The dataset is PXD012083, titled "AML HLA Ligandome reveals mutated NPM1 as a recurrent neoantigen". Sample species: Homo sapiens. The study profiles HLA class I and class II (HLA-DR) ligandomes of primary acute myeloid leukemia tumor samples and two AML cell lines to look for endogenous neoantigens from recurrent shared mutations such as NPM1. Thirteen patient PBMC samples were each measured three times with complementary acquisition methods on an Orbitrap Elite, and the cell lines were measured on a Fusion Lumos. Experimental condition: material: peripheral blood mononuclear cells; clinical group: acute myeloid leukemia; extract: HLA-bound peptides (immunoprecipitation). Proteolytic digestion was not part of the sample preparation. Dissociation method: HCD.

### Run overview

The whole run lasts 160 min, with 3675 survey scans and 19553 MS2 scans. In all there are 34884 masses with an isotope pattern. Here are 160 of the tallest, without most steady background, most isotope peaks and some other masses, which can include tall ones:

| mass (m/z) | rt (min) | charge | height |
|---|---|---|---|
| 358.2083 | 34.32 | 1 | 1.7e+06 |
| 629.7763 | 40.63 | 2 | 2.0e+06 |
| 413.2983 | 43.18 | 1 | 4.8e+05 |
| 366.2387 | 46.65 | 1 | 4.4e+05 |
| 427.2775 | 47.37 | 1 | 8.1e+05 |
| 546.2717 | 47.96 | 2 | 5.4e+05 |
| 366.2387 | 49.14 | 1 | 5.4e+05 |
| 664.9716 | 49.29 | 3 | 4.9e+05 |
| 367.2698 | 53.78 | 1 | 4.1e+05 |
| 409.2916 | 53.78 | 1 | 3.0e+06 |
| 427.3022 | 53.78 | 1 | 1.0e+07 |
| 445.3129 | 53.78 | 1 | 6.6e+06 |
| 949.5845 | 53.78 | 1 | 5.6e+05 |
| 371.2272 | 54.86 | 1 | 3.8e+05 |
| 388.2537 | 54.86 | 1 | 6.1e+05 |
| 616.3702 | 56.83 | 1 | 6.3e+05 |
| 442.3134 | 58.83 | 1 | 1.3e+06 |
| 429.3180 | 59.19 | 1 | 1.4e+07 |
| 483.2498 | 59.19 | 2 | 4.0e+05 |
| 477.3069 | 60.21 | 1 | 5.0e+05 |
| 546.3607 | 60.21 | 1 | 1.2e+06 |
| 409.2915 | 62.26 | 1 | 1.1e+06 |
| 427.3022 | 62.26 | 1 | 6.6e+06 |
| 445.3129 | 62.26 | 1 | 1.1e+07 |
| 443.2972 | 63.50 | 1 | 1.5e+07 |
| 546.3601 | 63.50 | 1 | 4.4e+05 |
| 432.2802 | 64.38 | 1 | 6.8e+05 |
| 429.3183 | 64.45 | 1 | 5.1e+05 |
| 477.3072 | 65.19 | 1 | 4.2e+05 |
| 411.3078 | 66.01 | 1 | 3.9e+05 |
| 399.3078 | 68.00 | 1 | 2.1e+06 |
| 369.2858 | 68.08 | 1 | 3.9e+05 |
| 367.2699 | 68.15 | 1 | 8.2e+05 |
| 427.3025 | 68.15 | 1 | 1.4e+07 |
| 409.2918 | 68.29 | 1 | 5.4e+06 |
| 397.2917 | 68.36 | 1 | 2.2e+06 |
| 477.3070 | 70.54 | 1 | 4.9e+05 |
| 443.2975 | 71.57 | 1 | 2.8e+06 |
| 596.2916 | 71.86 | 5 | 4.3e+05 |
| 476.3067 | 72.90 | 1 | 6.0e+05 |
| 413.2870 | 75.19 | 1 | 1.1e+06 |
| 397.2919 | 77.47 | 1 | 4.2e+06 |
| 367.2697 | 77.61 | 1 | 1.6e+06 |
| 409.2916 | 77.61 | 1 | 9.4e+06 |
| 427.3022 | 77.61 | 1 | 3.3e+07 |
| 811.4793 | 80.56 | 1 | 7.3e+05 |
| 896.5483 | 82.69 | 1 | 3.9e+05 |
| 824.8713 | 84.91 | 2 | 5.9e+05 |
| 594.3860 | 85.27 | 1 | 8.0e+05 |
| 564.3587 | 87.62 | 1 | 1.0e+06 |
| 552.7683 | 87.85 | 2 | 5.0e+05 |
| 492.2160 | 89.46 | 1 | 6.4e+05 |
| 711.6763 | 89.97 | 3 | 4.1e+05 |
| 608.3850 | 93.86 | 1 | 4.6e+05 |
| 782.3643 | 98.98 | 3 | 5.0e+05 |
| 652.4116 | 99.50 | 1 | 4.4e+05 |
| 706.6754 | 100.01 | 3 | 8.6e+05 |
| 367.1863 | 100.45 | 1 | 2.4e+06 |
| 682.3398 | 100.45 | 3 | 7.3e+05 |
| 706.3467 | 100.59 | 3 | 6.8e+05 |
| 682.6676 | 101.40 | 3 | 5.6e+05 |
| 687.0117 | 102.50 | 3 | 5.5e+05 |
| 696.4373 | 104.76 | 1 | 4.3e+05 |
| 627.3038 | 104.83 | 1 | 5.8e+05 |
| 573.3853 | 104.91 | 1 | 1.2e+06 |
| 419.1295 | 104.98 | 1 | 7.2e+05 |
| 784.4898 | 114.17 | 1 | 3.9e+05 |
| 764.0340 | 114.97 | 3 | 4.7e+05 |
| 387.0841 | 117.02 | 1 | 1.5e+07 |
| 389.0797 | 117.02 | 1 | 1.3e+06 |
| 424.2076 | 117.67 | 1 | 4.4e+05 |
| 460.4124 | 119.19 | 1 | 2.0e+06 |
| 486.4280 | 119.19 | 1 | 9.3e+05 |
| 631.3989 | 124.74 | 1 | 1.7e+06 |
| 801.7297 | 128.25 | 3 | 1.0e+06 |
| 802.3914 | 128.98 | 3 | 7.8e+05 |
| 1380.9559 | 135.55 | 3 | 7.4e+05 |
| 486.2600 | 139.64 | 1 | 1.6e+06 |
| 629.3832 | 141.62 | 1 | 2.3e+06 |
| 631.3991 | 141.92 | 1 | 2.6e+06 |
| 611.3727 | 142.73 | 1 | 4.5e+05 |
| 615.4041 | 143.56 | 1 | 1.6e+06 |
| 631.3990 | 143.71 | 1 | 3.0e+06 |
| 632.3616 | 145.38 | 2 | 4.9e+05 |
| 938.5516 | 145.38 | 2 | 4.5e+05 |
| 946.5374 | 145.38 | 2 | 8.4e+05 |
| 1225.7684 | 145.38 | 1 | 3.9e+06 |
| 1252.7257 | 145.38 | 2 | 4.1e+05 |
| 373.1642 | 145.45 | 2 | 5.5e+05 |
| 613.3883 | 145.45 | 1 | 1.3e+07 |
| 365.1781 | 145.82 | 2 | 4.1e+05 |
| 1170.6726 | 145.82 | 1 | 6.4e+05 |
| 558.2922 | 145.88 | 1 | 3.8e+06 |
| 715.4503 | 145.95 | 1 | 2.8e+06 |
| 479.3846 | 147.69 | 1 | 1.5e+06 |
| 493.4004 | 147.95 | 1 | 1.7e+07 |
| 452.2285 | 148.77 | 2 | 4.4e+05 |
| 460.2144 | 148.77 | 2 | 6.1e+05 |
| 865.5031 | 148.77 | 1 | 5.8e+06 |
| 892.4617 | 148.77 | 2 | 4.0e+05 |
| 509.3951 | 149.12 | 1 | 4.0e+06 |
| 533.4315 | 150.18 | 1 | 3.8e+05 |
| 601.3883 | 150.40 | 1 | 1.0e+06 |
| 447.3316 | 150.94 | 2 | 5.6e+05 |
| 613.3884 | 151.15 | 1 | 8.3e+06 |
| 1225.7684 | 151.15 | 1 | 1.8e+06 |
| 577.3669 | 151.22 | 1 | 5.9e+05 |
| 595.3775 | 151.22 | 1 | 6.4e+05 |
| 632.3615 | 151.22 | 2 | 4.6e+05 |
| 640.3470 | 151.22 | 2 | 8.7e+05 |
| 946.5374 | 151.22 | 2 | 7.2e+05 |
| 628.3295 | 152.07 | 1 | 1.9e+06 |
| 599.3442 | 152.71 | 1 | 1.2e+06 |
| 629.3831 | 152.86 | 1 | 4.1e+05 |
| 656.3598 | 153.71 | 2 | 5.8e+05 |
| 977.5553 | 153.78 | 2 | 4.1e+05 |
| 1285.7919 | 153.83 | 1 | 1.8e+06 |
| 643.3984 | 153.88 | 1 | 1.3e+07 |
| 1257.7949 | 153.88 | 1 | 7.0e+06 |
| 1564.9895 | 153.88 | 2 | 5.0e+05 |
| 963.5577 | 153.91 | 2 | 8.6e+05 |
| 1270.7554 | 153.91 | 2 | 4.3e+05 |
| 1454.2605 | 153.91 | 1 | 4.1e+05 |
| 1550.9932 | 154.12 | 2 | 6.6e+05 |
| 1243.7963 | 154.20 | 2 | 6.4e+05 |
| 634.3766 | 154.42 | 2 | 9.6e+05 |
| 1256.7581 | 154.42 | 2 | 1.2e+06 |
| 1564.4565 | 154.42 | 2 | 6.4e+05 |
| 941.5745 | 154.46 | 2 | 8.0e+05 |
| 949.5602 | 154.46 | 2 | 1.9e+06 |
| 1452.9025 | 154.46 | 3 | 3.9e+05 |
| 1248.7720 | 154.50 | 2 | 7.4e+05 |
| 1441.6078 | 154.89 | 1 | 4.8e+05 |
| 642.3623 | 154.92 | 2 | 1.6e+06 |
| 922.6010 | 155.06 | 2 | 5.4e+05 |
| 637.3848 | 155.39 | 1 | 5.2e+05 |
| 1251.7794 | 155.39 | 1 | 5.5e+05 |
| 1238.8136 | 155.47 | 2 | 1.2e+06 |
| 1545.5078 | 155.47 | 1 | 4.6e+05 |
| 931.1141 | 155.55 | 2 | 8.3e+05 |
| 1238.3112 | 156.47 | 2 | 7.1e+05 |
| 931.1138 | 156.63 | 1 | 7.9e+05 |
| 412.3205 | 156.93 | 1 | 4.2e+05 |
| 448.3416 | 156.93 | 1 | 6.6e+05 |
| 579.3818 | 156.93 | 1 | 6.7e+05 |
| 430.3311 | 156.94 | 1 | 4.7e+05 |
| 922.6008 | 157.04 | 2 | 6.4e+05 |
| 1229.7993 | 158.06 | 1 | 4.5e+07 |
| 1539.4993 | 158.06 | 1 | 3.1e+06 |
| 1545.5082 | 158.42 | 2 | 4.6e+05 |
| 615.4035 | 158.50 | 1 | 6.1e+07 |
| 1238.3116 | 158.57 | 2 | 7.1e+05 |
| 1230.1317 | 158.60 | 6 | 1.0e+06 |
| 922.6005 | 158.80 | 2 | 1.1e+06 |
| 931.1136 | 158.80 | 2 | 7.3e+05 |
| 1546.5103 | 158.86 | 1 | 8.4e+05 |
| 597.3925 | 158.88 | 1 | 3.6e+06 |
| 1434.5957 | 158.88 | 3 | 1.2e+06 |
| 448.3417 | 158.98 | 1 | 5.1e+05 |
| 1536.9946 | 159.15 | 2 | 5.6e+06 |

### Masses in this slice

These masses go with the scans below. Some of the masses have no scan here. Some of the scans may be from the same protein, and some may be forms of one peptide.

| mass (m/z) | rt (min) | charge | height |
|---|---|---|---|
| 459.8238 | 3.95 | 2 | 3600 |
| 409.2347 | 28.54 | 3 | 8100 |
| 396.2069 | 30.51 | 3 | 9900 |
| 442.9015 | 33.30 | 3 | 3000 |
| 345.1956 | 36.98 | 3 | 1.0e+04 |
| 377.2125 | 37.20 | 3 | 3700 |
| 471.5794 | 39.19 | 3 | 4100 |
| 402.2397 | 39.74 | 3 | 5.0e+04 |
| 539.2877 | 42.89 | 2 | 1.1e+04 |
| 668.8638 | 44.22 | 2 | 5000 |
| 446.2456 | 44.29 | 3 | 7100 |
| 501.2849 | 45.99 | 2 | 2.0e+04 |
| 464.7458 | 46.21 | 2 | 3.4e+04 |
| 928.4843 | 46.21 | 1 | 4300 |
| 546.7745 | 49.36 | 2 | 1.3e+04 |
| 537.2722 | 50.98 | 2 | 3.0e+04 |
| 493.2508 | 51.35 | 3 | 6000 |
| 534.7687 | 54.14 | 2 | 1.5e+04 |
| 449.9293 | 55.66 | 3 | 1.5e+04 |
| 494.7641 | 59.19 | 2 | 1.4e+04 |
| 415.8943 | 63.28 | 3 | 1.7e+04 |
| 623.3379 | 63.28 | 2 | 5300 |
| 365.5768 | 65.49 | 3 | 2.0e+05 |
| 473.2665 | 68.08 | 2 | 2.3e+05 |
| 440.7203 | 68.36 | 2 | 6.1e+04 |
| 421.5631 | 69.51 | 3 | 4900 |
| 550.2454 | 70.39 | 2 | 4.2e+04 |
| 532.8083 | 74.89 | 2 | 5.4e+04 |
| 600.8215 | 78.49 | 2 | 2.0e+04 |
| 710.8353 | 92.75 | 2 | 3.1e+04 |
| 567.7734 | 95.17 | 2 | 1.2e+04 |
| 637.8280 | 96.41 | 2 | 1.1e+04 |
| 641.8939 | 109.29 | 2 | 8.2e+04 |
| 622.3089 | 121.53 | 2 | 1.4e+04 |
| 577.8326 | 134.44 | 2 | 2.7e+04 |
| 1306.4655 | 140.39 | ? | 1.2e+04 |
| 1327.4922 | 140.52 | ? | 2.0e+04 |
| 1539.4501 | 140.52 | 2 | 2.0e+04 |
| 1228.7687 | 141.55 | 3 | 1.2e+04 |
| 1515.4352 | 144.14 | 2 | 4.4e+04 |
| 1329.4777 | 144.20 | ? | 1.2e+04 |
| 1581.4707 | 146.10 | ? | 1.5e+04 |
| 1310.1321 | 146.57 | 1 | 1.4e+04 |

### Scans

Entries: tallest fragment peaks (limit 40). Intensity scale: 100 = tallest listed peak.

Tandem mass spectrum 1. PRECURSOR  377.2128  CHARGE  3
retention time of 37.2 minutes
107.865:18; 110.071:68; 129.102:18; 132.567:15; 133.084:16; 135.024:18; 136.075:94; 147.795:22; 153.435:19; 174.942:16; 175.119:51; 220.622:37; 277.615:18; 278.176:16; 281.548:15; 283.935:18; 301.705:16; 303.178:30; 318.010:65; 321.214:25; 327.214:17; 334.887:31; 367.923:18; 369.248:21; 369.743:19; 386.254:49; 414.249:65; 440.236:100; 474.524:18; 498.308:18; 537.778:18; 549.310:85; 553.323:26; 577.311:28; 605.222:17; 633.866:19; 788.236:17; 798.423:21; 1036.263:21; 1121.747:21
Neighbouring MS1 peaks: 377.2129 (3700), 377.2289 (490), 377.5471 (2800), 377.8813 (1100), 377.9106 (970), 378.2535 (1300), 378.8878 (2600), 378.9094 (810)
Annotation: 175.119 y1 | 303.178 y2 | 440.236 y3 | 220.622 y3^2 | 553.323 y4 | 327.214 b3 | 414.249 b4 | 577.311 b5 | 386.254 a4 | 110.071 imm(H) | 136.075 imm(Y)
Rank 1: RGLSYIHQR 99%
From: Cyclin-dependent kinase 14 (CDK14, O94921)

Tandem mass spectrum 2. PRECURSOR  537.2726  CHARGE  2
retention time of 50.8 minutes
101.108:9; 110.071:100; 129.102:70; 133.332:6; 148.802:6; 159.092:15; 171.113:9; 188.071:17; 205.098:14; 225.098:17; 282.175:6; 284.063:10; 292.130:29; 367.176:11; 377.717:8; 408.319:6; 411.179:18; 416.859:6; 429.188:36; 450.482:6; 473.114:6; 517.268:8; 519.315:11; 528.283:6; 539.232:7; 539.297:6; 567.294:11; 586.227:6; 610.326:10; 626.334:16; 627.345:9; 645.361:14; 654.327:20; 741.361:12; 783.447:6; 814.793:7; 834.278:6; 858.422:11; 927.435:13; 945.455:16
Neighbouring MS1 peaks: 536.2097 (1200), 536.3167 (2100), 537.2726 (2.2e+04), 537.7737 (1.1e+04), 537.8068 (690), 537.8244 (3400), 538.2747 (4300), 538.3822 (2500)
Annotation: 205.098 y1 | 292.130 y2 | 429.188 y3 | 858.422 y7 | 945.455 y8 | 645.361 b6 | 411.179 y3-H2O | 539.232 y4-H2O | 927.435 y8-H2O | 627.345 b6-H2O | 101.108 a1 | 225.098 internal HS | 367.176 internal TQH | 110.071 imm(H) | 159.092 imm(W)
Rank 1: KSSLTQHSW 99%
From: Telomeric repeat-binding factor 2-interacting protein 1 (TERF2IP, Q9NYB0)

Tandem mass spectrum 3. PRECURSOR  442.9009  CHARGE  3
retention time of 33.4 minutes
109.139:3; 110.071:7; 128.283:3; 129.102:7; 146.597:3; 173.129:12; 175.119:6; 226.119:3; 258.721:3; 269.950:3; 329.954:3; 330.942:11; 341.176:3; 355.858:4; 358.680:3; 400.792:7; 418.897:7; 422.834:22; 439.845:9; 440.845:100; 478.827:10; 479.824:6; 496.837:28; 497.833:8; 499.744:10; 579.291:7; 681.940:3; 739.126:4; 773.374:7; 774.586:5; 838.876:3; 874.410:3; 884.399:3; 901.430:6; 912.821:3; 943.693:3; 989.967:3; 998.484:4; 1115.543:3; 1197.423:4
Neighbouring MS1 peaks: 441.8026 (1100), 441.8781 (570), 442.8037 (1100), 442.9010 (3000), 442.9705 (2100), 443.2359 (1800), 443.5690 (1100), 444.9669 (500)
Annotation: 175.119 y1 | 579.291 y4 | 358.680 y5^2 | 773.374 y6 | 901.430 y7 | 998.484 y8 | 499.744 y8^2 | 884.399 y7-NH3 | 110.071 imm(H)
Rank 1: KSLPQGHFQER 99%
From: Transcription termination factor 2 (TTF2, Q9UNY4)

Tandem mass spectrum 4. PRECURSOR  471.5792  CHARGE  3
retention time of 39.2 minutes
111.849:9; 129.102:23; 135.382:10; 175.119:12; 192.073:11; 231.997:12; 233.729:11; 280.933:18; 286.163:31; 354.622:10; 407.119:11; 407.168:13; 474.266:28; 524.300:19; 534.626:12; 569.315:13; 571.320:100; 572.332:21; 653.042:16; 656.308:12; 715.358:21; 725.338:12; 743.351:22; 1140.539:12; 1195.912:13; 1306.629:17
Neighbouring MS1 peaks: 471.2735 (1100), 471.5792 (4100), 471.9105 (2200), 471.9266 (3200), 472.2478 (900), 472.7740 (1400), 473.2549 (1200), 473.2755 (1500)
Annotation: 175.119 y1 | 474.266 y4 | 571.320 y5 | 286.163 y5^2 | 656.308 b9 | 725.338 b10-H2O
Rank 1: KQGGGGGGGSVPGIER 90%
From: Heterogeneous nuclear ribonucleoprotein M (HNRNPM, P52272)

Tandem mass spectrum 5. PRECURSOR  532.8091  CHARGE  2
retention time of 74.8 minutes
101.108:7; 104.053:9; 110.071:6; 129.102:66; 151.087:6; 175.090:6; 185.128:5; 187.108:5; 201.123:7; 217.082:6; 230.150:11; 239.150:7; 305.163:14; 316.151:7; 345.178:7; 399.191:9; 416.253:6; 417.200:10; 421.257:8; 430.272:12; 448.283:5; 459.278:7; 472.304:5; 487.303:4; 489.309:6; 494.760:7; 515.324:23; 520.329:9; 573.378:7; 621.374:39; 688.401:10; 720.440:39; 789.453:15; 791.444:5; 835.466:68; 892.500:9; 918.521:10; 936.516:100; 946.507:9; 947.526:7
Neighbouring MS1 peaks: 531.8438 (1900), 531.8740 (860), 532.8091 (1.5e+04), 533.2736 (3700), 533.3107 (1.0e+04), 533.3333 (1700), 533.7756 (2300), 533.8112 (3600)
Annotation: 421.257 y3 | 520.329 y4 | 621.374 y5 | 720.440 y6 | 835.466 y7 | 936.516 y8 | 230.150 b2 | 345.178 b3 | 305.163 y2-NH3 | 101.108 a1 | 201.123 internal VT | 217.082 internal TD | 316.151 internal TDV | 417.200 internal TDVT
Rank 1: KTDVTVVRF 99%
From: Mitogen-activated protein kinase kinase kinase 5 (MAP3K5, Q99683)

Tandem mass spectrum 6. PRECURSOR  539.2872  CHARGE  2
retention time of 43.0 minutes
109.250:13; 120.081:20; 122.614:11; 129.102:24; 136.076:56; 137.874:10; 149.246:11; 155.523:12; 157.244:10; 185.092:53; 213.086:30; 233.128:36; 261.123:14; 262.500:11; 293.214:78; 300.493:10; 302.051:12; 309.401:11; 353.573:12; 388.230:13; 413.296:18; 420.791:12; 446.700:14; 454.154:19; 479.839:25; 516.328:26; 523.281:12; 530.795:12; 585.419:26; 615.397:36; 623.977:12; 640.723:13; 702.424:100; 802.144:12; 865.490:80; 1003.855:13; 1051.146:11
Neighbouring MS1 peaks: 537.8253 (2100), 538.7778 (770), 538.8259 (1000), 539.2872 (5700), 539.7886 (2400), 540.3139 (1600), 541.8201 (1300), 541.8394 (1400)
Annotation: 388.230 y3 | 516.328 y4 | 615.397 y5 | 702.424 y6 | 865.490 y7 | 213.086 b2 | 185.092 a2 | 233.128 internal PY-CO | 261.123 internal PY | 136.076 imm(Y)
Rank 1: DPYSVKRNV 99%
From: Terminal uridylyltransferase 7 (TUT7, Q5VYS8)

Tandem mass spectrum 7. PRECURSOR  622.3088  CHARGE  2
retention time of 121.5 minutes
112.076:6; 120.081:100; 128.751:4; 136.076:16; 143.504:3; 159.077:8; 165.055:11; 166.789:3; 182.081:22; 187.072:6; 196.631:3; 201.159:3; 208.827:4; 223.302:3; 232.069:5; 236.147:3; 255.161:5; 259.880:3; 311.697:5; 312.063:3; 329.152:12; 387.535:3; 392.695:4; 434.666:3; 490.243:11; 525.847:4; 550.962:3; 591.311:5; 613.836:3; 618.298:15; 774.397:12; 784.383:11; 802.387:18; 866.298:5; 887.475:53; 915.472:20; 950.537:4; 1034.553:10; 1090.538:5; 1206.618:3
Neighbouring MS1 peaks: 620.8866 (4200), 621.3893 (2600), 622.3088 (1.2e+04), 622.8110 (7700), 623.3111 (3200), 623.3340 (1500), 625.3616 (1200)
Annotation: 182.081 y1 | 329.152 y2 | 187.072 b2 | 490.243 b4 | 618.298 b5 | 802.387 b7 | 915.472 b8 | 784.383 b7-H2O | 392.695 b7-H2O^2 | 159.077 a2 | 774.397 a7 | 887.475 a8 | 120.081 imm(F) | 136.076 imm(Y)
Rank 1: DAFRQPSLFY 99%
From: Mitogen-activated protein kinase kinase kinase 5 (MAP3K5, Q99683)

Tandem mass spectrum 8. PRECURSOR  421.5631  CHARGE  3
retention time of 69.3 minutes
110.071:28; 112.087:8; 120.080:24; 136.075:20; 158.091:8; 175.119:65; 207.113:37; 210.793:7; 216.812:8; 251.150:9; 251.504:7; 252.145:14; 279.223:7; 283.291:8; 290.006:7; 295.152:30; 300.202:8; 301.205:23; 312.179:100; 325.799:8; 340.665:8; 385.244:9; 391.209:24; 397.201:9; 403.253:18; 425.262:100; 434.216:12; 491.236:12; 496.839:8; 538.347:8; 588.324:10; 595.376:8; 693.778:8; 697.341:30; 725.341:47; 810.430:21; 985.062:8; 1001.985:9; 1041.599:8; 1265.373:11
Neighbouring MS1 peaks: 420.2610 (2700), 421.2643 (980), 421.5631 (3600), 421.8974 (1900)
Annotation: 175.119 y1 | 312.179 y2 | 425.262 y3 | 538.347 y4 | 588.324 y9^2 | 391.209 b3 | 725.341 b6 | 158.091 y1-NH3 | 295.152 y2-NH3 | 207.113 a2 | 697.341 a6 | 251.150 internal IH | 434.216 internal RYN | 491.236 internal RYNG | 110.071 imm(H) | 112.087 imm(R-NH3) | 120.080 imm(F) | 136.075 imm(Y)
Rank 1: SFRYNGLIHR 99%
From: Large ribosomal subunit protein eL28 (RPL28, P46779)

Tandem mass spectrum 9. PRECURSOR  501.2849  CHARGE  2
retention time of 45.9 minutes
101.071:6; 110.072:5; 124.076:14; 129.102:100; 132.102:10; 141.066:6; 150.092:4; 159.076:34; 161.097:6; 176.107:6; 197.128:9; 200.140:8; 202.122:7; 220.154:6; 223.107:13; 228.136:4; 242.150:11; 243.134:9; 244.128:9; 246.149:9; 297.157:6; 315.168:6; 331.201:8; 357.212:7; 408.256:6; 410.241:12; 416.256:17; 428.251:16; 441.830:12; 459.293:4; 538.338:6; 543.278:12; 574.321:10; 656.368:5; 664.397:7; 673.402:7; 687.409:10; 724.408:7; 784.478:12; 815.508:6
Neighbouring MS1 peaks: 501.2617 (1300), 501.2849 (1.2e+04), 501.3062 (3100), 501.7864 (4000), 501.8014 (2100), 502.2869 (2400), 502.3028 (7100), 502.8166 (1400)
Annotation: 132.102 y1 | 331.201 y3 | 459.293 y4 | 574.321 y5 | 687.409 y6 | 815.508 y7 | 408.256 y7^2 | 315.168 b3 | 428.251 b4 | 543.278 b5 | 242.150 y2-H2O | 243.134 y2-NH3 | 297.157 b3-H2O | 410.241 b4-H2O | 724.408 b7-H2O | 159.076 a2 | 357.212 internal KLD | 101.071 imm(Q)
Rank 1: DAKLDKAQI 99%
From: Heat shock 70 kDa protein 1A (HSPA1A, P0DMV8) (or a close relative)

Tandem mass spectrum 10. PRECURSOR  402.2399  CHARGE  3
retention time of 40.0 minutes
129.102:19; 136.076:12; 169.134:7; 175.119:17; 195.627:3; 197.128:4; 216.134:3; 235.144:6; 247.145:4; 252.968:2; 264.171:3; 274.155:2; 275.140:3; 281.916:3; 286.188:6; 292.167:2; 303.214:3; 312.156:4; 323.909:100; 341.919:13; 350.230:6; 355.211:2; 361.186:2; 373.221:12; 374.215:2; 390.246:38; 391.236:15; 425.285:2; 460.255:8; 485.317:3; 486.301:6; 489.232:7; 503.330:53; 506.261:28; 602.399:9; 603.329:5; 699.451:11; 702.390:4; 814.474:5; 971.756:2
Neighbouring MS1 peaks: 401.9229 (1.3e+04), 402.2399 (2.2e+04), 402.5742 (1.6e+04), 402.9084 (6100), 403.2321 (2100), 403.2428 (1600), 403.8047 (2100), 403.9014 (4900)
Annotation: 175.119 y1 | 303.214 y2 | 390.246 y3 | 195.627 y3^2 | 503.330 y4 | 602.399 y5 | 699.451 y6 | 350.230 y6^2 | 814.474 y7 | 292.167 b2 | 391.236 b3 | 506.261 b4 | 286.188 y2-NH3 | 485.317 y4-H2O | 486.301 y4-NH3 | 274.155 b2-H2O | 275.140 b2-NH3 | 373.221 b3-H2O | 489.232 b4-NH3 | 264.171 a2 | 169.134 internal PV-CO | 197.128 internal PV | 216.134 internal SK | 312.156 internal VDP | 136.076 imm(Y)
Rank 1: KYVDPVISKR 99%
From: Ensconsin (MAP7, Q14244)

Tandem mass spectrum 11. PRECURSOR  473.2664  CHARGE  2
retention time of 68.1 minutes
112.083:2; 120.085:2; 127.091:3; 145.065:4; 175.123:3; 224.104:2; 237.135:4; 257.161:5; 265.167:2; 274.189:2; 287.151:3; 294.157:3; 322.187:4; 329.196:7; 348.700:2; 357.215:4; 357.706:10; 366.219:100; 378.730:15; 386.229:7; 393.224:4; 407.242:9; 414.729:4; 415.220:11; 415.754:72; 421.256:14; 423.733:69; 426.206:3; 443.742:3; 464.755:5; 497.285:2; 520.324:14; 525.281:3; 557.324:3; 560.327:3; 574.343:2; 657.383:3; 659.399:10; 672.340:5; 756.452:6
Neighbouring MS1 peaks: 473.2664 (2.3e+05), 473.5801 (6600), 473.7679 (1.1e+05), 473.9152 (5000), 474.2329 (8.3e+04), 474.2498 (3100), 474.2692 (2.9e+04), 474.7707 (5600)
Annotation: 274.189 y2 | 421.256 y3 | 520.324 y4 | 415.754 y7^2 | 426.206 b4 | 525.281 b5 | 672.340 b6 | 414.729 b7^2 | 257.161 y2-NH3 | 659.399 y5-NH3 | 756.452 y6-NH3 | 378.730 y6-NH3^2 | 407.242 y7-NH3^2 | 497.285 a5 | 464.755 prec-NH3^2
Rank 1: DGPRVFRV 99%
From: Phenylalanine--tRNA ligase alpha subunit (FARSA, Q9Y285)

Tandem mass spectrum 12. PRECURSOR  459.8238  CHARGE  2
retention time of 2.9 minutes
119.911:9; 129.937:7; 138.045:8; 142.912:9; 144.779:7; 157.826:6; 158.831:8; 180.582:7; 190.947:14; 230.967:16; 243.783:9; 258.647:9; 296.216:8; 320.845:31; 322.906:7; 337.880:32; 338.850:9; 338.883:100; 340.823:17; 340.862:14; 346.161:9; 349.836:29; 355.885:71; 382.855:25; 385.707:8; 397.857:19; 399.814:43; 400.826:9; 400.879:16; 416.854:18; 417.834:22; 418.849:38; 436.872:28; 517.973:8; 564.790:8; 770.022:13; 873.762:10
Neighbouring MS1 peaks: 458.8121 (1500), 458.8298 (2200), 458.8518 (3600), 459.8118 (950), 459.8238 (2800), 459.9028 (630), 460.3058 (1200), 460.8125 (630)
Annotation: no ion series assigned
Rank 1: unidentified

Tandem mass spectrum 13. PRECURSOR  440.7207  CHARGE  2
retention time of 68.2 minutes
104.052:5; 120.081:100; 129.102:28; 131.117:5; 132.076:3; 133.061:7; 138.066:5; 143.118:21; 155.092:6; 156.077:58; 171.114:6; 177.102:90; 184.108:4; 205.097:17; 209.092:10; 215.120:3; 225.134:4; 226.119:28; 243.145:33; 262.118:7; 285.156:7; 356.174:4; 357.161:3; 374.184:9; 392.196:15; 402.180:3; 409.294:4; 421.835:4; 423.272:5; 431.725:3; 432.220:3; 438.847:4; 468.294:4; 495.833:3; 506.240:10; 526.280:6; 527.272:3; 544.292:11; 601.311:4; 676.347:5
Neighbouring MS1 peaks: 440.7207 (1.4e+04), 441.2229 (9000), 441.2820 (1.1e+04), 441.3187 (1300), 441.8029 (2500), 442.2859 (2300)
Annotation: 133.061 y2 | 392.196 y4 | 506.240 y5 | 676.347 y7 | 205.097 b2 | 262.118 b3 | 374.184 y4-H2O | 177.102 a2 | 143.118 internal GI-CO | 171.114 internal GI | 243.145 internal NK | 285.156 internal GIN | 104.052 imm(M) | 120.081 imm(F)
Rank 1: GFGINKMGG 99%
From: Heterogeneous nuclear ribonucleoprotein M (HNRNPM, P52272)

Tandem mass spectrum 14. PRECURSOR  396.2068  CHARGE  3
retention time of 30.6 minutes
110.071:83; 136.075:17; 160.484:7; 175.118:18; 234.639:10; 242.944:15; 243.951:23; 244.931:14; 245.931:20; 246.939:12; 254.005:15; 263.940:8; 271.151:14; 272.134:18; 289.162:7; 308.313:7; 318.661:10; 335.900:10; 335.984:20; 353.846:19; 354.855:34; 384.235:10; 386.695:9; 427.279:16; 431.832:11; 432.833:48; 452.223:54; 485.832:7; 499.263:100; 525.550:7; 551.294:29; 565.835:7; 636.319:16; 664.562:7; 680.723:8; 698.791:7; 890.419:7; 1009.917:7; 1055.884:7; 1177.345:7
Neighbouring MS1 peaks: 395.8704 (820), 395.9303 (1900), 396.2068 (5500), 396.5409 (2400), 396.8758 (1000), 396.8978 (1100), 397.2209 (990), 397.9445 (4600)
Annotation: 175.118 y1 | 289.162 y2 | 452.223 y3 | 551.294 y4 | 271.151 b2 | 384.235 b3 | 499.263 b4 | 636.319 b5 | 318.661 b5^2 | 272.134 y2-NH3 | 110.071 imm(H) | 136.075 imm(Y)
Rank 1: RNLDHVYNR 99%
From: Leukocyte antigen CD37 (CD37, P11049)

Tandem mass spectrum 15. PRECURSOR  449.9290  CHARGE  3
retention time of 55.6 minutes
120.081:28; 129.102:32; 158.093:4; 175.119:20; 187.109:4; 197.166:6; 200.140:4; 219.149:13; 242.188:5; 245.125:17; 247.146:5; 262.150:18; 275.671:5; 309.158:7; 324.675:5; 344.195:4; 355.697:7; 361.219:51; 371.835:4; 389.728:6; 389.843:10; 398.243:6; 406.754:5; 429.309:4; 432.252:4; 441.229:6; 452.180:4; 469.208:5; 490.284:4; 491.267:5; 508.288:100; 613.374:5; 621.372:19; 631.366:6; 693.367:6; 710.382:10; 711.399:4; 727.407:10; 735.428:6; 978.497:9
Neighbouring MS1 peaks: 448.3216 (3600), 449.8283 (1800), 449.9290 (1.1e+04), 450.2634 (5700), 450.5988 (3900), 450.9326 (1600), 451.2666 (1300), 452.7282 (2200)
Annotation: 175.119 y1 | 262.150 y2 | 361.219 y3 | 508.288 y4 | 621.372 y5 | 735.428 y6 | 978.497 y8 | 242.188 b2 | 613.374 b5 | 727.407 b6 | 158.093 y1-NH3 | 245.125 y2-NH3 | 344.195 y3-NH3 | 490.284 y4-H2O | 491.267 y4-NH3 | 710.382 b6-NH3 | 355.697 b6-NH3^2 | 187.109 internal VS | 219.149 internal FV-CO | 247.146 internal FV | 120.081 imm(F)
Rank 1: KLKDQNIFVSR 99%
From: RNA-binding protein 28 (RBM28, Q9NW13)

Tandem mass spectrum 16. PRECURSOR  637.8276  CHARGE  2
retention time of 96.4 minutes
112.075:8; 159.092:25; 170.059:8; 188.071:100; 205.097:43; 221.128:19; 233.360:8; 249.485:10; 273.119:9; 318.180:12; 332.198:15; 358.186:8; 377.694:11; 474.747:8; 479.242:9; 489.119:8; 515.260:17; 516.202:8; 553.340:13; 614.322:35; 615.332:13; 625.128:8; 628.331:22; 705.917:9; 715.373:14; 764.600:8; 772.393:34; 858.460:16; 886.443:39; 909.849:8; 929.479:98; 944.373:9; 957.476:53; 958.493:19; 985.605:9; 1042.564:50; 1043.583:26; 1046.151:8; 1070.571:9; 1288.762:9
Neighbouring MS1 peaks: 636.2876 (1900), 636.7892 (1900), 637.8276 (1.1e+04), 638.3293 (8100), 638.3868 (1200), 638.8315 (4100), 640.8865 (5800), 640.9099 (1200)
Annotation: 205.097 y1 | 318.180 y2 | 515.260 b5 | 614.322 b6 | 715.373 b7 | 358.186 b7^2 | 772.393 b8 | 886.443 b9 | 957.476 b10 | 479.242 b10^2 | 1070.571 b11 | 377.694 b8-H2O^2 | 929.479 a10 | 1042.564 a11 | 273.119 internal TGN | 159.092 imm(W)
Rank 1: RSPSSVTGNALW 99%
From: Telomeric repeat-binding factor 2-interacting protein 1 (TERF2IP, Q9NYB0)

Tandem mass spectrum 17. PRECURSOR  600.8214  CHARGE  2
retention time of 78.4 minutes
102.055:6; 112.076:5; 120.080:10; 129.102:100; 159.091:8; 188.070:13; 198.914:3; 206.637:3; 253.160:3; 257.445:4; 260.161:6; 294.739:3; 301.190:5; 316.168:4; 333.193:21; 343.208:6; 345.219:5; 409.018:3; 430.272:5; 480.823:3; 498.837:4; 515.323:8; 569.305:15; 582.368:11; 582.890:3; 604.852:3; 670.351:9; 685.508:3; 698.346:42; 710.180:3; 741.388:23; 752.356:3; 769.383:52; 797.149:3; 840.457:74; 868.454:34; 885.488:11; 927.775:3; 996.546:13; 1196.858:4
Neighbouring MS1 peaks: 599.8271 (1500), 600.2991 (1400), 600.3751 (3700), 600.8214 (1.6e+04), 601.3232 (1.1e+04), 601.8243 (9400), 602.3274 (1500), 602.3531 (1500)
Annotation: 333.193 y2 | 343.208 b3 | 569.305 b5 | 698.346 b6 | 769.383 b7 | 868.454 b8 | 996.546 b9 | 316.168 y2-NH3 | 752.356 b7-NH3 | 670.351 a6 | 741.388 a7 | 840.457 a8 | 102.055 imm(E) | 159.091 imm(W)
Rank 1: RVSPEEAVKW 99%
From: Regulator of G-protein signaling 18 (RGS18, Q9NS28)

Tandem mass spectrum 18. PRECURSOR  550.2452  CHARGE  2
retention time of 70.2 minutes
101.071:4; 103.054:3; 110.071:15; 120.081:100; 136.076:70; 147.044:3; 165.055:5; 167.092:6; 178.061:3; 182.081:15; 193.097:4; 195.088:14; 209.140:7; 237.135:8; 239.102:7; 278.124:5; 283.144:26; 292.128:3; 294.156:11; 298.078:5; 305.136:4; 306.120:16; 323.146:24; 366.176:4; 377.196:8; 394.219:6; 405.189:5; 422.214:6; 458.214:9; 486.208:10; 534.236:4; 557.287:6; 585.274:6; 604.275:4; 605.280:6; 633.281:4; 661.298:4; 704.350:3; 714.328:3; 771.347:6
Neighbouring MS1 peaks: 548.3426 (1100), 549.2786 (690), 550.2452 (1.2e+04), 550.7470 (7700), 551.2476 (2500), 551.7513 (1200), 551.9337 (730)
Annotation: 182.081 y1 | 239.102 y2 | 604.275 y5 | 661.298 y6 | 633.281 b5 | 771.347 y7-H2O | 283.144 a2 | 167.092 internal GH-CO | 195.088 internal GH | 209.140 internal HV-CO | 237.135 internal HV | 292.128 internal YQ | 294.156 internal GHV | 323.146 internal QGH | 366.176 internal HVE | 422.214 internal QGHV | 486.208 internal YQGH | 101.071 imm(Q) | 110.071 imm(H) | 120.081 imm(F) | 136.076 imm(Y)
Rank 1: FYQGHVEGY 99%
From: Disintegrin and metalloproteinase domain-containing protein 8 (ADAM8, P78325)

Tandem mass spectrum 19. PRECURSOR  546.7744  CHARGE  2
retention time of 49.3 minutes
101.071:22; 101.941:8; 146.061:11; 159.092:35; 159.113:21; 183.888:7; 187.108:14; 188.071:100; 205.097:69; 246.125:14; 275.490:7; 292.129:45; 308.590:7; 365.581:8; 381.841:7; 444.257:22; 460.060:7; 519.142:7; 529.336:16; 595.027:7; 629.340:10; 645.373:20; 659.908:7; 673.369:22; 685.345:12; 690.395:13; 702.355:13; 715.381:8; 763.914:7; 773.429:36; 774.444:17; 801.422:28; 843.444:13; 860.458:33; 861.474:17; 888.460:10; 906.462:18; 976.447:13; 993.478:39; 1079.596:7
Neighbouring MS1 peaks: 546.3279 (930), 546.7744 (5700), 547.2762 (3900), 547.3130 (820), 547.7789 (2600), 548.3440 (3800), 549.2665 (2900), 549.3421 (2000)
Annotation: 205.097 y1 | 292.129 y2 | 993.478 y8 | 187.108 b2 | 444.257 b4 | 673.369 b6 | 801.422 b7 | 888.460 b8 | 976.447 y8-NH3 | 159.113 a2 | 645.373 a6 | 773.429 a7 | 860.458 a8 | 101.071 imm(Q) | 159.092 imm(W)
Rank 1: VSTRQTQSW 99%
From: Protein ARK2N (ARK2N, Q96B23)

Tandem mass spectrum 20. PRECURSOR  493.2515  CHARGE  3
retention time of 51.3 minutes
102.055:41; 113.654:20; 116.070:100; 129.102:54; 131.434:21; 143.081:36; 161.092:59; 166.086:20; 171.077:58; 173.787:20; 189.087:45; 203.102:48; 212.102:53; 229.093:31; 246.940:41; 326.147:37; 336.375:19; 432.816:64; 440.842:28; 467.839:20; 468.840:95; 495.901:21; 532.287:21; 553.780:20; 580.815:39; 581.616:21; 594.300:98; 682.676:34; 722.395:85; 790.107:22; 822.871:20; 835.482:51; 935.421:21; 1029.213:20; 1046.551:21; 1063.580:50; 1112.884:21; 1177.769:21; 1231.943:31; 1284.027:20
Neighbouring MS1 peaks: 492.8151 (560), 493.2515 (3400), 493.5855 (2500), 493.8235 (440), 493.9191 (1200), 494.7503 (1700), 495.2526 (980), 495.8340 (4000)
Annotation: 166.086 y1 | 594.300 y5 | 722.395 y6 | 835.482 y7 | 1063.580 y9 | 532.287 y9^2 | 580.815 y10^2 | 189.087 b2 | 1046.551 y9-NH3 | 171.077 b2-H2O | 161.092 a2 | 326.147 internal PNN | 102.055 imm(E)
Rank 1: STEPNNLKARNSF 99%
From: Large ribosomal subunit protein eL28 (RPL28, P46779)

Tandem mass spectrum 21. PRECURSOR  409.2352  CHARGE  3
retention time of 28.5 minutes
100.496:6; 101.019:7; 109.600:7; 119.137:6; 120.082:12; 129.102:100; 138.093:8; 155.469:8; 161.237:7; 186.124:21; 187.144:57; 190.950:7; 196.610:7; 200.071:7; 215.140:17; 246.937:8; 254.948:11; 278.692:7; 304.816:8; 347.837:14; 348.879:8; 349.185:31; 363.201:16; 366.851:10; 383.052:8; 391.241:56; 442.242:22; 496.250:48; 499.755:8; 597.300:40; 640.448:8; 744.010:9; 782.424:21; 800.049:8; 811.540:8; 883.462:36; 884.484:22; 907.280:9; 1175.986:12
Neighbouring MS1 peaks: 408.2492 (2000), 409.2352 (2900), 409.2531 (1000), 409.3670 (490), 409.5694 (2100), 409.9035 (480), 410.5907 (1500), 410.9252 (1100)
Annotation: 349.185 y3 | 496.250 y4 | 597.300 y5 | 363.201 y6^2 | 782.424 y7 | 883.462 y8 | 442.242 y8^2 | 120.082 imm(F)
Rank 1: KTITGKTFSSR 99%
From: Actin-related protein 2/3 complex subunit 2 (ARPC2, O15144)

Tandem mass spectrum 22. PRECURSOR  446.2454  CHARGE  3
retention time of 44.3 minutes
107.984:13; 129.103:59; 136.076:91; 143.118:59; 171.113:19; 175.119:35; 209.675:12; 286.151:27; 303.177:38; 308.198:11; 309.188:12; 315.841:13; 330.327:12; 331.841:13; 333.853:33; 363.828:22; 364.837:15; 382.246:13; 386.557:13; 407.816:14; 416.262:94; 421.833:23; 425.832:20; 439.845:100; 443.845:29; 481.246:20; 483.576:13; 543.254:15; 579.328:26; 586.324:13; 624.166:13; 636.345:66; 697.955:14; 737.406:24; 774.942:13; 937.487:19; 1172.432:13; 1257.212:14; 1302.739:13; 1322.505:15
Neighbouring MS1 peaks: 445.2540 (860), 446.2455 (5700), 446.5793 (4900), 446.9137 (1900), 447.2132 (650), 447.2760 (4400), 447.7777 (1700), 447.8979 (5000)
Annotation: 175.119 y1 | 303.177 y2 | 416.262 y3 | 579.328 y4 | 636.345 y5 | 737.406 y6 | 937.487 y8 | 171.113 b2 | 286.151 y2-NH3 | 382.246 b4-H2O | 143.118 a2 | 136.076 imm(Y)
Rank 1: AVKTAETGYIQR 99%
From: DNA-directed RNA polymerase II subunit RPB1 (POLR2A, P24928)

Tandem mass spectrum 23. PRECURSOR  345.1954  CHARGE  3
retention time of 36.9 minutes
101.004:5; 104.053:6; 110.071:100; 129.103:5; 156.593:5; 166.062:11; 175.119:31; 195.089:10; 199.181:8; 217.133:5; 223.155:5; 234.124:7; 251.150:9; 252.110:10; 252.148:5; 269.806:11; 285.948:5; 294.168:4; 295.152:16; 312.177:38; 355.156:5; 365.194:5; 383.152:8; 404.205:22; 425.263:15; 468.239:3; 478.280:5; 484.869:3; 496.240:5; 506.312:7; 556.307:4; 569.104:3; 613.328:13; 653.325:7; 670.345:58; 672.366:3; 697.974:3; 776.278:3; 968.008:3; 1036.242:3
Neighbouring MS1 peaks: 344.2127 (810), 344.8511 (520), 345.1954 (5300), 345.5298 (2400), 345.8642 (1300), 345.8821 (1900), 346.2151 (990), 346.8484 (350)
Annotation: 175.119 y1 | 312.177 y2 | 156.593 y2^2 | 425.263 y3 | 556.307 y4 | 613.328 y5 | 670.345 y6 | 404.205 y7^2 | 269.806 y7^3 | 478.280 b5 | 294.168 y2-H2O | 295.152 y2-NH3 | 653.325 y6-NH3 | 199.181 a2 | 195.089 internal HG | 223.155 internal LH-CO | 251.150 internal LH | 252.110 internal HGG | 365.194 internal LHGG | 383.152 internal HGGM | 104.053 imm(M) | 110.071 imm(H)
Rank 1: ILHGGMIHR 99%
From: 55 kDa erythrocyte membrane protein (MPP1, Q00013)

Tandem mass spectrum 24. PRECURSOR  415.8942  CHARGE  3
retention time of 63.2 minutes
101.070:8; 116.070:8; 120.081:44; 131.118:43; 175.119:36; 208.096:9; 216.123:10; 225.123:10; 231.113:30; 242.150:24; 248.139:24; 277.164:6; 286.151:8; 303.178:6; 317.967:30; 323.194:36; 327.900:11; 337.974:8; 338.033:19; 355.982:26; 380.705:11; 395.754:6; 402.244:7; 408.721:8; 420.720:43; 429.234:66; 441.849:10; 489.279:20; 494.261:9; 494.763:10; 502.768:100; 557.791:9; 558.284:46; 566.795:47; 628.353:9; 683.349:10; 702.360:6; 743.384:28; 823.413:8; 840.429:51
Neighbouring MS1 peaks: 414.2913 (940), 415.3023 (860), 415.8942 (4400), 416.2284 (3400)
Annotation: 175.119 y1 | 303.178 y2 | 402.244 y3 | 489.279 y4 | 323.194 y5^2 | 380.705 y6^2 | 429.234 y7^2 | 502.768 y8^2 | 566.795 y9^2 | 242.150 b2 | 286.151 y2-NH3 | 628.353 y5-NH3 | 743.384 y6-NH3 | 840.429 y7-NH3 | 420.720 y7-NH3^2 | 557.791 y9-H2O^2 | 558.284 y9-NH3^2 | 225.123 b2-NH3 | 683.349 internal PDRSVQ | 101.070 imm(Q) | 120.081 imm(F)
Rank 1: LQFPDRSVQR 99%
From: Transcription termination factor 2 (TTF2, Q9UNY4)

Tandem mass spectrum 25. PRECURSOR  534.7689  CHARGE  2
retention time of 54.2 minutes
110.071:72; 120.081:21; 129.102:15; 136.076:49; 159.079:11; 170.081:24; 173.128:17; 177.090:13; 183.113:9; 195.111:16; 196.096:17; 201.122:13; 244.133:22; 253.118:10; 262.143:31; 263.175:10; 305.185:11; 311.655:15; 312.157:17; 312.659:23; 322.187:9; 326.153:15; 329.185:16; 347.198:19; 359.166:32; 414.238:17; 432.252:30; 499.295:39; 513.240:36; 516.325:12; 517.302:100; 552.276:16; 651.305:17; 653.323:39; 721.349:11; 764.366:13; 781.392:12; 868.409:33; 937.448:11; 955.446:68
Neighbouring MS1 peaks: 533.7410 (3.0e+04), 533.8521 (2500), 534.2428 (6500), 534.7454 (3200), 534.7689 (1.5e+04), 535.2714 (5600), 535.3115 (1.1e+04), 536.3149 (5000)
Annotation: 322.187 y2 | 552.276 y4 | 653.323 y5 | 868.409 y7 | 955.446 y8 | 201.122 b2 | 183.113 b2-H2O | 173.128 a2 | 120.081 imm(F)
Rank 1: ISSQTTERF 99%
From: Nesprin-1 (SYNE1, Q8NF91)

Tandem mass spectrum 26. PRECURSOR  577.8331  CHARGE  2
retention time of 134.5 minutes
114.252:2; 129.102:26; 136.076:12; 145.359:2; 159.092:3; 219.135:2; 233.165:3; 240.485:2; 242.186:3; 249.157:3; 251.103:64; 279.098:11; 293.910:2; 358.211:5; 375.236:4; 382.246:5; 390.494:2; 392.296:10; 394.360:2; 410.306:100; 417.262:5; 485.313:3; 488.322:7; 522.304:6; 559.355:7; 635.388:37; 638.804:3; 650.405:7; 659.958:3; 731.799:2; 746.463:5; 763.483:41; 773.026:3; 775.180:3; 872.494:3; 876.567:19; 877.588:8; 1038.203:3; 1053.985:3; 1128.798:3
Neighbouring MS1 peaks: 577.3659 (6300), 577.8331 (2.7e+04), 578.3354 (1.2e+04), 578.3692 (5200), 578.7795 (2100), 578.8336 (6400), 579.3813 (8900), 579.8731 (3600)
Annotation: 219.135 y2 | 375.236 y3 | 488.322 y4 | 635.388 y5 | 763.483 y6 | 382.246 y6^2 | 876.567 y7 | 279.098 b2 | 358.211 y3-NH3 | 746.463 y6-NH3 | 251.103 a2 | 242.186 internal IK | 417.262 internal FLR | 136.076 imm(Y)
Rank 1: DYIKFLRSI 99%
From: Histone deacetylase 1 (HDAC1, Q13547)

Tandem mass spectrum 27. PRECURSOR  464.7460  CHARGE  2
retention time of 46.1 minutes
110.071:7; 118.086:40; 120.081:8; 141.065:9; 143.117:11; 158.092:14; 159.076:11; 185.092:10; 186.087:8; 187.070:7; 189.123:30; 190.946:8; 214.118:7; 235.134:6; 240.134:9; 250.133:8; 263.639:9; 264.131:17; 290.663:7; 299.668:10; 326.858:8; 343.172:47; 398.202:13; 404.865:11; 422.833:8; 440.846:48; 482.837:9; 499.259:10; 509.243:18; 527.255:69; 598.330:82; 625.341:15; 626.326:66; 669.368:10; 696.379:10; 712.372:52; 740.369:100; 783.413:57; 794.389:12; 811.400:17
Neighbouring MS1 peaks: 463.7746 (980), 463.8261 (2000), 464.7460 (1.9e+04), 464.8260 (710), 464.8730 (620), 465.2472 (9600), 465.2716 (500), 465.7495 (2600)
Annotation: 118.086 y1 | 189.123 y2 | 187.070 b2 | 343.172 b3 | 527.255 b5 | 264.131 b5^2 | 626.326 b6 | 740.369 b7 | 811.400 b8 | 509.243 b5-H2O | 794.389 b8-NH3 | 159.076 a2 | 499.259 a5 | 598.330 a6 | 712.372 a7 | 783.413 a8 | 158.092 internal NA-CO | 185.092 internal PS | 186.087 internal NA | 214.118 internal VN | 398.202 internal PSVN
Rank 1: DARPSVNAV 99%
From: Myotubularin (MTM1, Q13496) (or a close relative)

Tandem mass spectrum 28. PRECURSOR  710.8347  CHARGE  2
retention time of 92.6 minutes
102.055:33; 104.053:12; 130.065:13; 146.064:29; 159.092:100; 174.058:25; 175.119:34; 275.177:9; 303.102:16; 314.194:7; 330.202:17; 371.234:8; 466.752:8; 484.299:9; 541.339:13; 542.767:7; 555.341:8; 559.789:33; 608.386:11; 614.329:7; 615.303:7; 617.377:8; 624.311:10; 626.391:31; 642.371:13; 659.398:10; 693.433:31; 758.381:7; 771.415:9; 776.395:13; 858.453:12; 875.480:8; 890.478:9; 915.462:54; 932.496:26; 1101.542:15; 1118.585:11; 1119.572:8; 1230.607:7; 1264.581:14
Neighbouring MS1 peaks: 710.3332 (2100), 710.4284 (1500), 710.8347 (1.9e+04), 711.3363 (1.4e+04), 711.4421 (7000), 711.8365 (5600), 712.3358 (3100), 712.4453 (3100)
Annotation: 175.119 y1 | 659.398 y6 | 330.202 y6^2 | 875.480 y8 | 932.496 y9 | 466.752 y9^2 | 559.789 y10^2 | 624.311 y11^2 | 174.058 b1 | 303.102 b2 | 314.194 y2-NH3 | 484.299 y4-NH3 | 555.341 y5-NH3 | 642.371 y6-NH3 | 771.415 y7-NH3 | 858.453 y8-NH3 | 915.462 y9-NH3 | 1101.542 y10-NH3 | 615.303 y11-H2O^2 | 146.064 a1 | 102.055 imm(E) | 104.053 imm(M) | 159.092 imm(W)
Rank 1: (+42.01)-MEWGSESAAVRR 99%
From: Endoplasmic reticulum metallopeptidase 1 (ERMP1, Q7Z2K6)

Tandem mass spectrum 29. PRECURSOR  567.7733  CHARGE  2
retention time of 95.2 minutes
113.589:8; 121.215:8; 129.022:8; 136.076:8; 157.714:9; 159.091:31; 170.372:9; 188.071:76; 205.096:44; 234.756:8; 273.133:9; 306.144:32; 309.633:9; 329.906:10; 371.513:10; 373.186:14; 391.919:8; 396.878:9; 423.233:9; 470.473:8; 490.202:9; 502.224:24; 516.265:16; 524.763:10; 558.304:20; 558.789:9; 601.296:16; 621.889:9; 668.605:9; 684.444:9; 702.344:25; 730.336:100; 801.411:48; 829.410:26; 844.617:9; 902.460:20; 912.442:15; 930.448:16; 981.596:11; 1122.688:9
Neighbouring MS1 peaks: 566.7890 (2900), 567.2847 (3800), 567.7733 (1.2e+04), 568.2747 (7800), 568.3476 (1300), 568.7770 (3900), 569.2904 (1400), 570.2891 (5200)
Annotation: 205.096 y1 | 306.144 y2 | 373.186 b3 | 502.224 b4 | 601.296 b5 | 730.336 b6 | 829.410 b7 | 930.448 b8 | 912.442 b8-H2O | 702.344 a6 | 801.411 a7 | 902.460 a8 | 159.091 imm(W)
Rank 1: RTDEVEVTW 99%
From: tRNA N6-adenosine threonylcarbamoyltransferase (OSGEP, Q9NPF4)

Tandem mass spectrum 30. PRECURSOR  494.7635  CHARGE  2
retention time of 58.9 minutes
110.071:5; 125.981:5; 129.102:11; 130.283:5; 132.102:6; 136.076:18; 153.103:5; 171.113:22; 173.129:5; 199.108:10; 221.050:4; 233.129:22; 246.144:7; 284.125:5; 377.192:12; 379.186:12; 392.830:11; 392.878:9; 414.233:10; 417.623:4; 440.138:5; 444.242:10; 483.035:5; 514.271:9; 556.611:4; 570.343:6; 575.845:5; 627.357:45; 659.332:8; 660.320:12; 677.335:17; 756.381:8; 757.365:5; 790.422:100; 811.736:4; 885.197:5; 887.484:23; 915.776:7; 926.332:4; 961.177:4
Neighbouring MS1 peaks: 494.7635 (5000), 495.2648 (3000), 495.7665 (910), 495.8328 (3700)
Annotation: 132.102 y1 | 246.144 y2 | 414.233 y4 | 570.343 y5 | 627.357 y6 | 790.422 y7 | 887.484 y8 | 444.242 y8^2 | 199.108 b2 | 171.113 a2 | 377.192 internal YGR | 136.076 imm(Y)
Rank 1: TPYGRPANI 99%
From: C-myc promoter-binding protein (DENND4A, Q7Z401)

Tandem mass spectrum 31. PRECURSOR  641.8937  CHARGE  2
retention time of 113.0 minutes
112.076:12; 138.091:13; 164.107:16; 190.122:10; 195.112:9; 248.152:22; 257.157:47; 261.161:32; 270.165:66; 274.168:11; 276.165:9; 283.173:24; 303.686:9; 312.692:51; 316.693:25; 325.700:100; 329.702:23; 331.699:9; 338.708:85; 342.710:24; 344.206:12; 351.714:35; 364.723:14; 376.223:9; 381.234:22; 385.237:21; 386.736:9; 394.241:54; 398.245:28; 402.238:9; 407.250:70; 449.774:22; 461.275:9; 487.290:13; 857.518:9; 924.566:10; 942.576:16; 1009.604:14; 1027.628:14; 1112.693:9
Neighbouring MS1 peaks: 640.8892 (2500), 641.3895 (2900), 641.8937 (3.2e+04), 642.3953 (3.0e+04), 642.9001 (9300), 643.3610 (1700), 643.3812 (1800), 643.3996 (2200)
Annotation: no ion series assigned
Rank 1: unknown

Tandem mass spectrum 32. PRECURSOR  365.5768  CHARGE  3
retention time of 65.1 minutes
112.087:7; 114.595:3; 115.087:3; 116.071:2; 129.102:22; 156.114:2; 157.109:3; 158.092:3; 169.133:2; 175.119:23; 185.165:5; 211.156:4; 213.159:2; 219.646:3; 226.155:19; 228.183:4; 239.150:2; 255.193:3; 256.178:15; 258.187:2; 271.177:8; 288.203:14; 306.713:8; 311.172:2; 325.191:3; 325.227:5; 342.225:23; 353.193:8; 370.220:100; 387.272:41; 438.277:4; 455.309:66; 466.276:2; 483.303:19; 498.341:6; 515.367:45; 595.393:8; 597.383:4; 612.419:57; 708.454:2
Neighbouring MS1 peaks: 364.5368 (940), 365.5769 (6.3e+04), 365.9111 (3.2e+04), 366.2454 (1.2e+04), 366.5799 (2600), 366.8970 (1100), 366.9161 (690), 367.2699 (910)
Annotation: 175.119 y1 | 288.203 y2 | 387.272 y3 | 515.367 y4 | 258.187 y4^2 | 612.419 y5 | 306.713 y5^2 | 256.178 b2 | 370.220 b3 | 483.303 b4 | 708.454 b6 | 157.109 y1-H2O | 158.092 y1-NH3 | 271.177 y2-NH3 | 498.341 y4-NH3 | 595.393 y5-NH3 | 239.150 b2-NH3 | 353.193 b3-NH3 | 466.276 b4-NH3 | 228.183 a2 | 342.225 a3 | 455.309 a4 | 185.165 internal VL-CO | 213.159 internal VL | 226.155 internal PK | 112.087 imm(R-NH3)
Rank 1: RVNIPKVLR 99%
From: Clathrin heavy chain 1 (CLTC, Q00610) (or a close relative)

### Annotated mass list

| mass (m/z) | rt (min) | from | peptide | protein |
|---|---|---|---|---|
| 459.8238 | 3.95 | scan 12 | unassigned | - |
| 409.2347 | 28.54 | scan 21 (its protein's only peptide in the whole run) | KTITGKTFSSR | ARPC2 (rests on one peptide) |
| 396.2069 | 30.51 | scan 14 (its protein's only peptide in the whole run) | RNLDHVYNR | CD37 (rests on one peptide) |
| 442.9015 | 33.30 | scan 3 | KSLPQGHFQER | TTF2 |
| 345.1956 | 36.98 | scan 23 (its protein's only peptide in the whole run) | ILHGGMIHR | MPP1 (rests on one peptide) |
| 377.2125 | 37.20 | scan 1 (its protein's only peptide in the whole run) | RGLSYIHQR | CDK14 (rests on one peptide) |
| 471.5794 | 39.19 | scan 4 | KQGGGGGGGSVPGIER | HNRNPM |
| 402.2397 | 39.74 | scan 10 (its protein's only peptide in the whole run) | KYVDPVISKR | MAP7 (rests on one peptide) |
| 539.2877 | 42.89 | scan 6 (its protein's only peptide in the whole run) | DPYSVKRNV | TUT7 (rests on one peptide) |
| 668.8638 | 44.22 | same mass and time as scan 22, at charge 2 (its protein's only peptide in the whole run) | AVKTAETGYIQR | POLR2A (rests on one peptide) |
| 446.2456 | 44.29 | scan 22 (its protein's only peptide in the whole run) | AVKTAETGYIQR | POLR2A (rests on one peptide) |
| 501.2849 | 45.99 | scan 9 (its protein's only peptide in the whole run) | DAKLDKAQI | HSPA1A (or a close relative) (rests on one peptide) |
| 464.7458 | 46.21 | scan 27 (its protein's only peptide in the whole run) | DARPSVNAV | MTM1 (or a close relative) (rests on one peptide) |
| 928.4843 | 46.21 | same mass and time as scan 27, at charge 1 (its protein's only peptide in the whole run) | DARPSVNAV | MTM1 (or a close relative) (rests on one peptide) |
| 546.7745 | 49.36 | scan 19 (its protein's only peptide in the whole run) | VSTRQTQSW | ARK2N (rests on one peptide) |
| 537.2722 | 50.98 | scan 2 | KSSLTQHSW | TERF2IP |
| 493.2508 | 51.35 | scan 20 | STEPNNLKARNSF | RPL28 |
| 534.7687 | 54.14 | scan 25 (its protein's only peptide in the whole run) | ISSQTTERF | SYNE1 (rests on one peptide) |
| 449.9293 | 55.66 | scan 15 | KLKDQNIFVSR | RBM28 |
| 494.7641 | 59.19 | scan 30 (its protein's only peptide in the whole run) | TPYGRPANI | DENND4A (rests on one peptide) |
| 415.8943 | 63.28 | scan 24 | LQFPDRSVQR | TTF2 |
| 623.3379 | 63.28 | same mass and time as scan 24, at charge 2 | LQFPDRSVQR | TTF2 |
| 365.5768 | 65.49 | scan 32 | RVNIPKVLR | CLTC (or a close relative) |
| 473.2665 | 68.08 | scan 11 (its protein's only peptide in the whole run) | DGPRVFRV | FARSA (rests on one peptide) |
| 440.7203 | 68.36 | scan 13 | GFGINKMGG | HNRNPM |
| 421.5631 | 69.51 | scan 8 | SFRYNGLIHR | RPL28 |
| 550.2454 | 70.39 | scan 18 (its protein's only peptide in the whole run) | FYQGHVEGY | ADAM8 (rests on one peptide) |
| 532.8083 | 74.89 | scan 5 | KTDVTVVRF | MAP3K5 |
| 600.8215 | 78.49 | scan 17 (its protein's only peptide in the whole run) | RVSPEEAVKW | RGS18 (rests on one peptide) |
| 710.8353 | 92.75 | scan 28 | (+42.01)-MEWGSESAAVRR | ERMP1 |
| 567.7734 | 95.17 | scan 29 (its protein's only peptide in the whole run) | RTDEVEVTW | OSGEP (rests on one peptide) |
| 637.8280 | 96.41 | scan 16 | RSPSSVTGNALW | TERF2IP |
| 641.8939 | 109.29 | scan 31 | unassigned | - |
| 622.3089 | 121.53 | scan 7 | DAFRQPSLFY | MAP3K5 |
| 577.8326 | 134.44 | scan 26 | DYIKFLRSI | HDAC1 |
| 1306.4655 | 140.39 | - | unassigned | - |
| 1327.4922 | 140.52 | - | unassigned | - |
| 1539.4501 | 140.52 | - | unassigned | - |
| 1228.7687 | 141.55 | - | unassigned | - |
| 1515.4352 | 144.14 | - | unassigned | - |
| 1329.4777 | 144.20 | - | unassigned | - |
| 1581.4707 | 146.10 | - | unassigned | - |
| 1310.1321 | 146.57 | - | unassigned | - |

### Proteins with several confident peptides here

- Scans 2 and 16: 2 peptides of Telomeric repeat-binding factor 2-interacting protein 1 (TERF2IP, Q9NYB0). These scans cover residues 153-164 and 169-177 of its 399 residues.
- Scans 3 and 24: 2 peptides of Transcription termination factor 2 (TTF2, Q9UNY4). These scans cover residues 306-316 and 384-393 of its 1162 residues.
- Scans 4 and 13: 2 peptides of Heterogeneous nuclear ribonucleoprotein M (HNRNPM, P52272). These scans cover residues 340-348 and 388-403 of its 730 residues.
- Scans 5 and 7: 2 peptides of Mitogen-activated protein kinase kinase kinase 5 (MAP3K5, Q99683). These scans cover residues 158-167 and 551-559 of its 1374 residues.
- Scans 8 and 20: 2 peptides of Large ribosomal subunit protein eL28 (RPL28, P46779). These scans cover residues 26-46 of its 137 residues.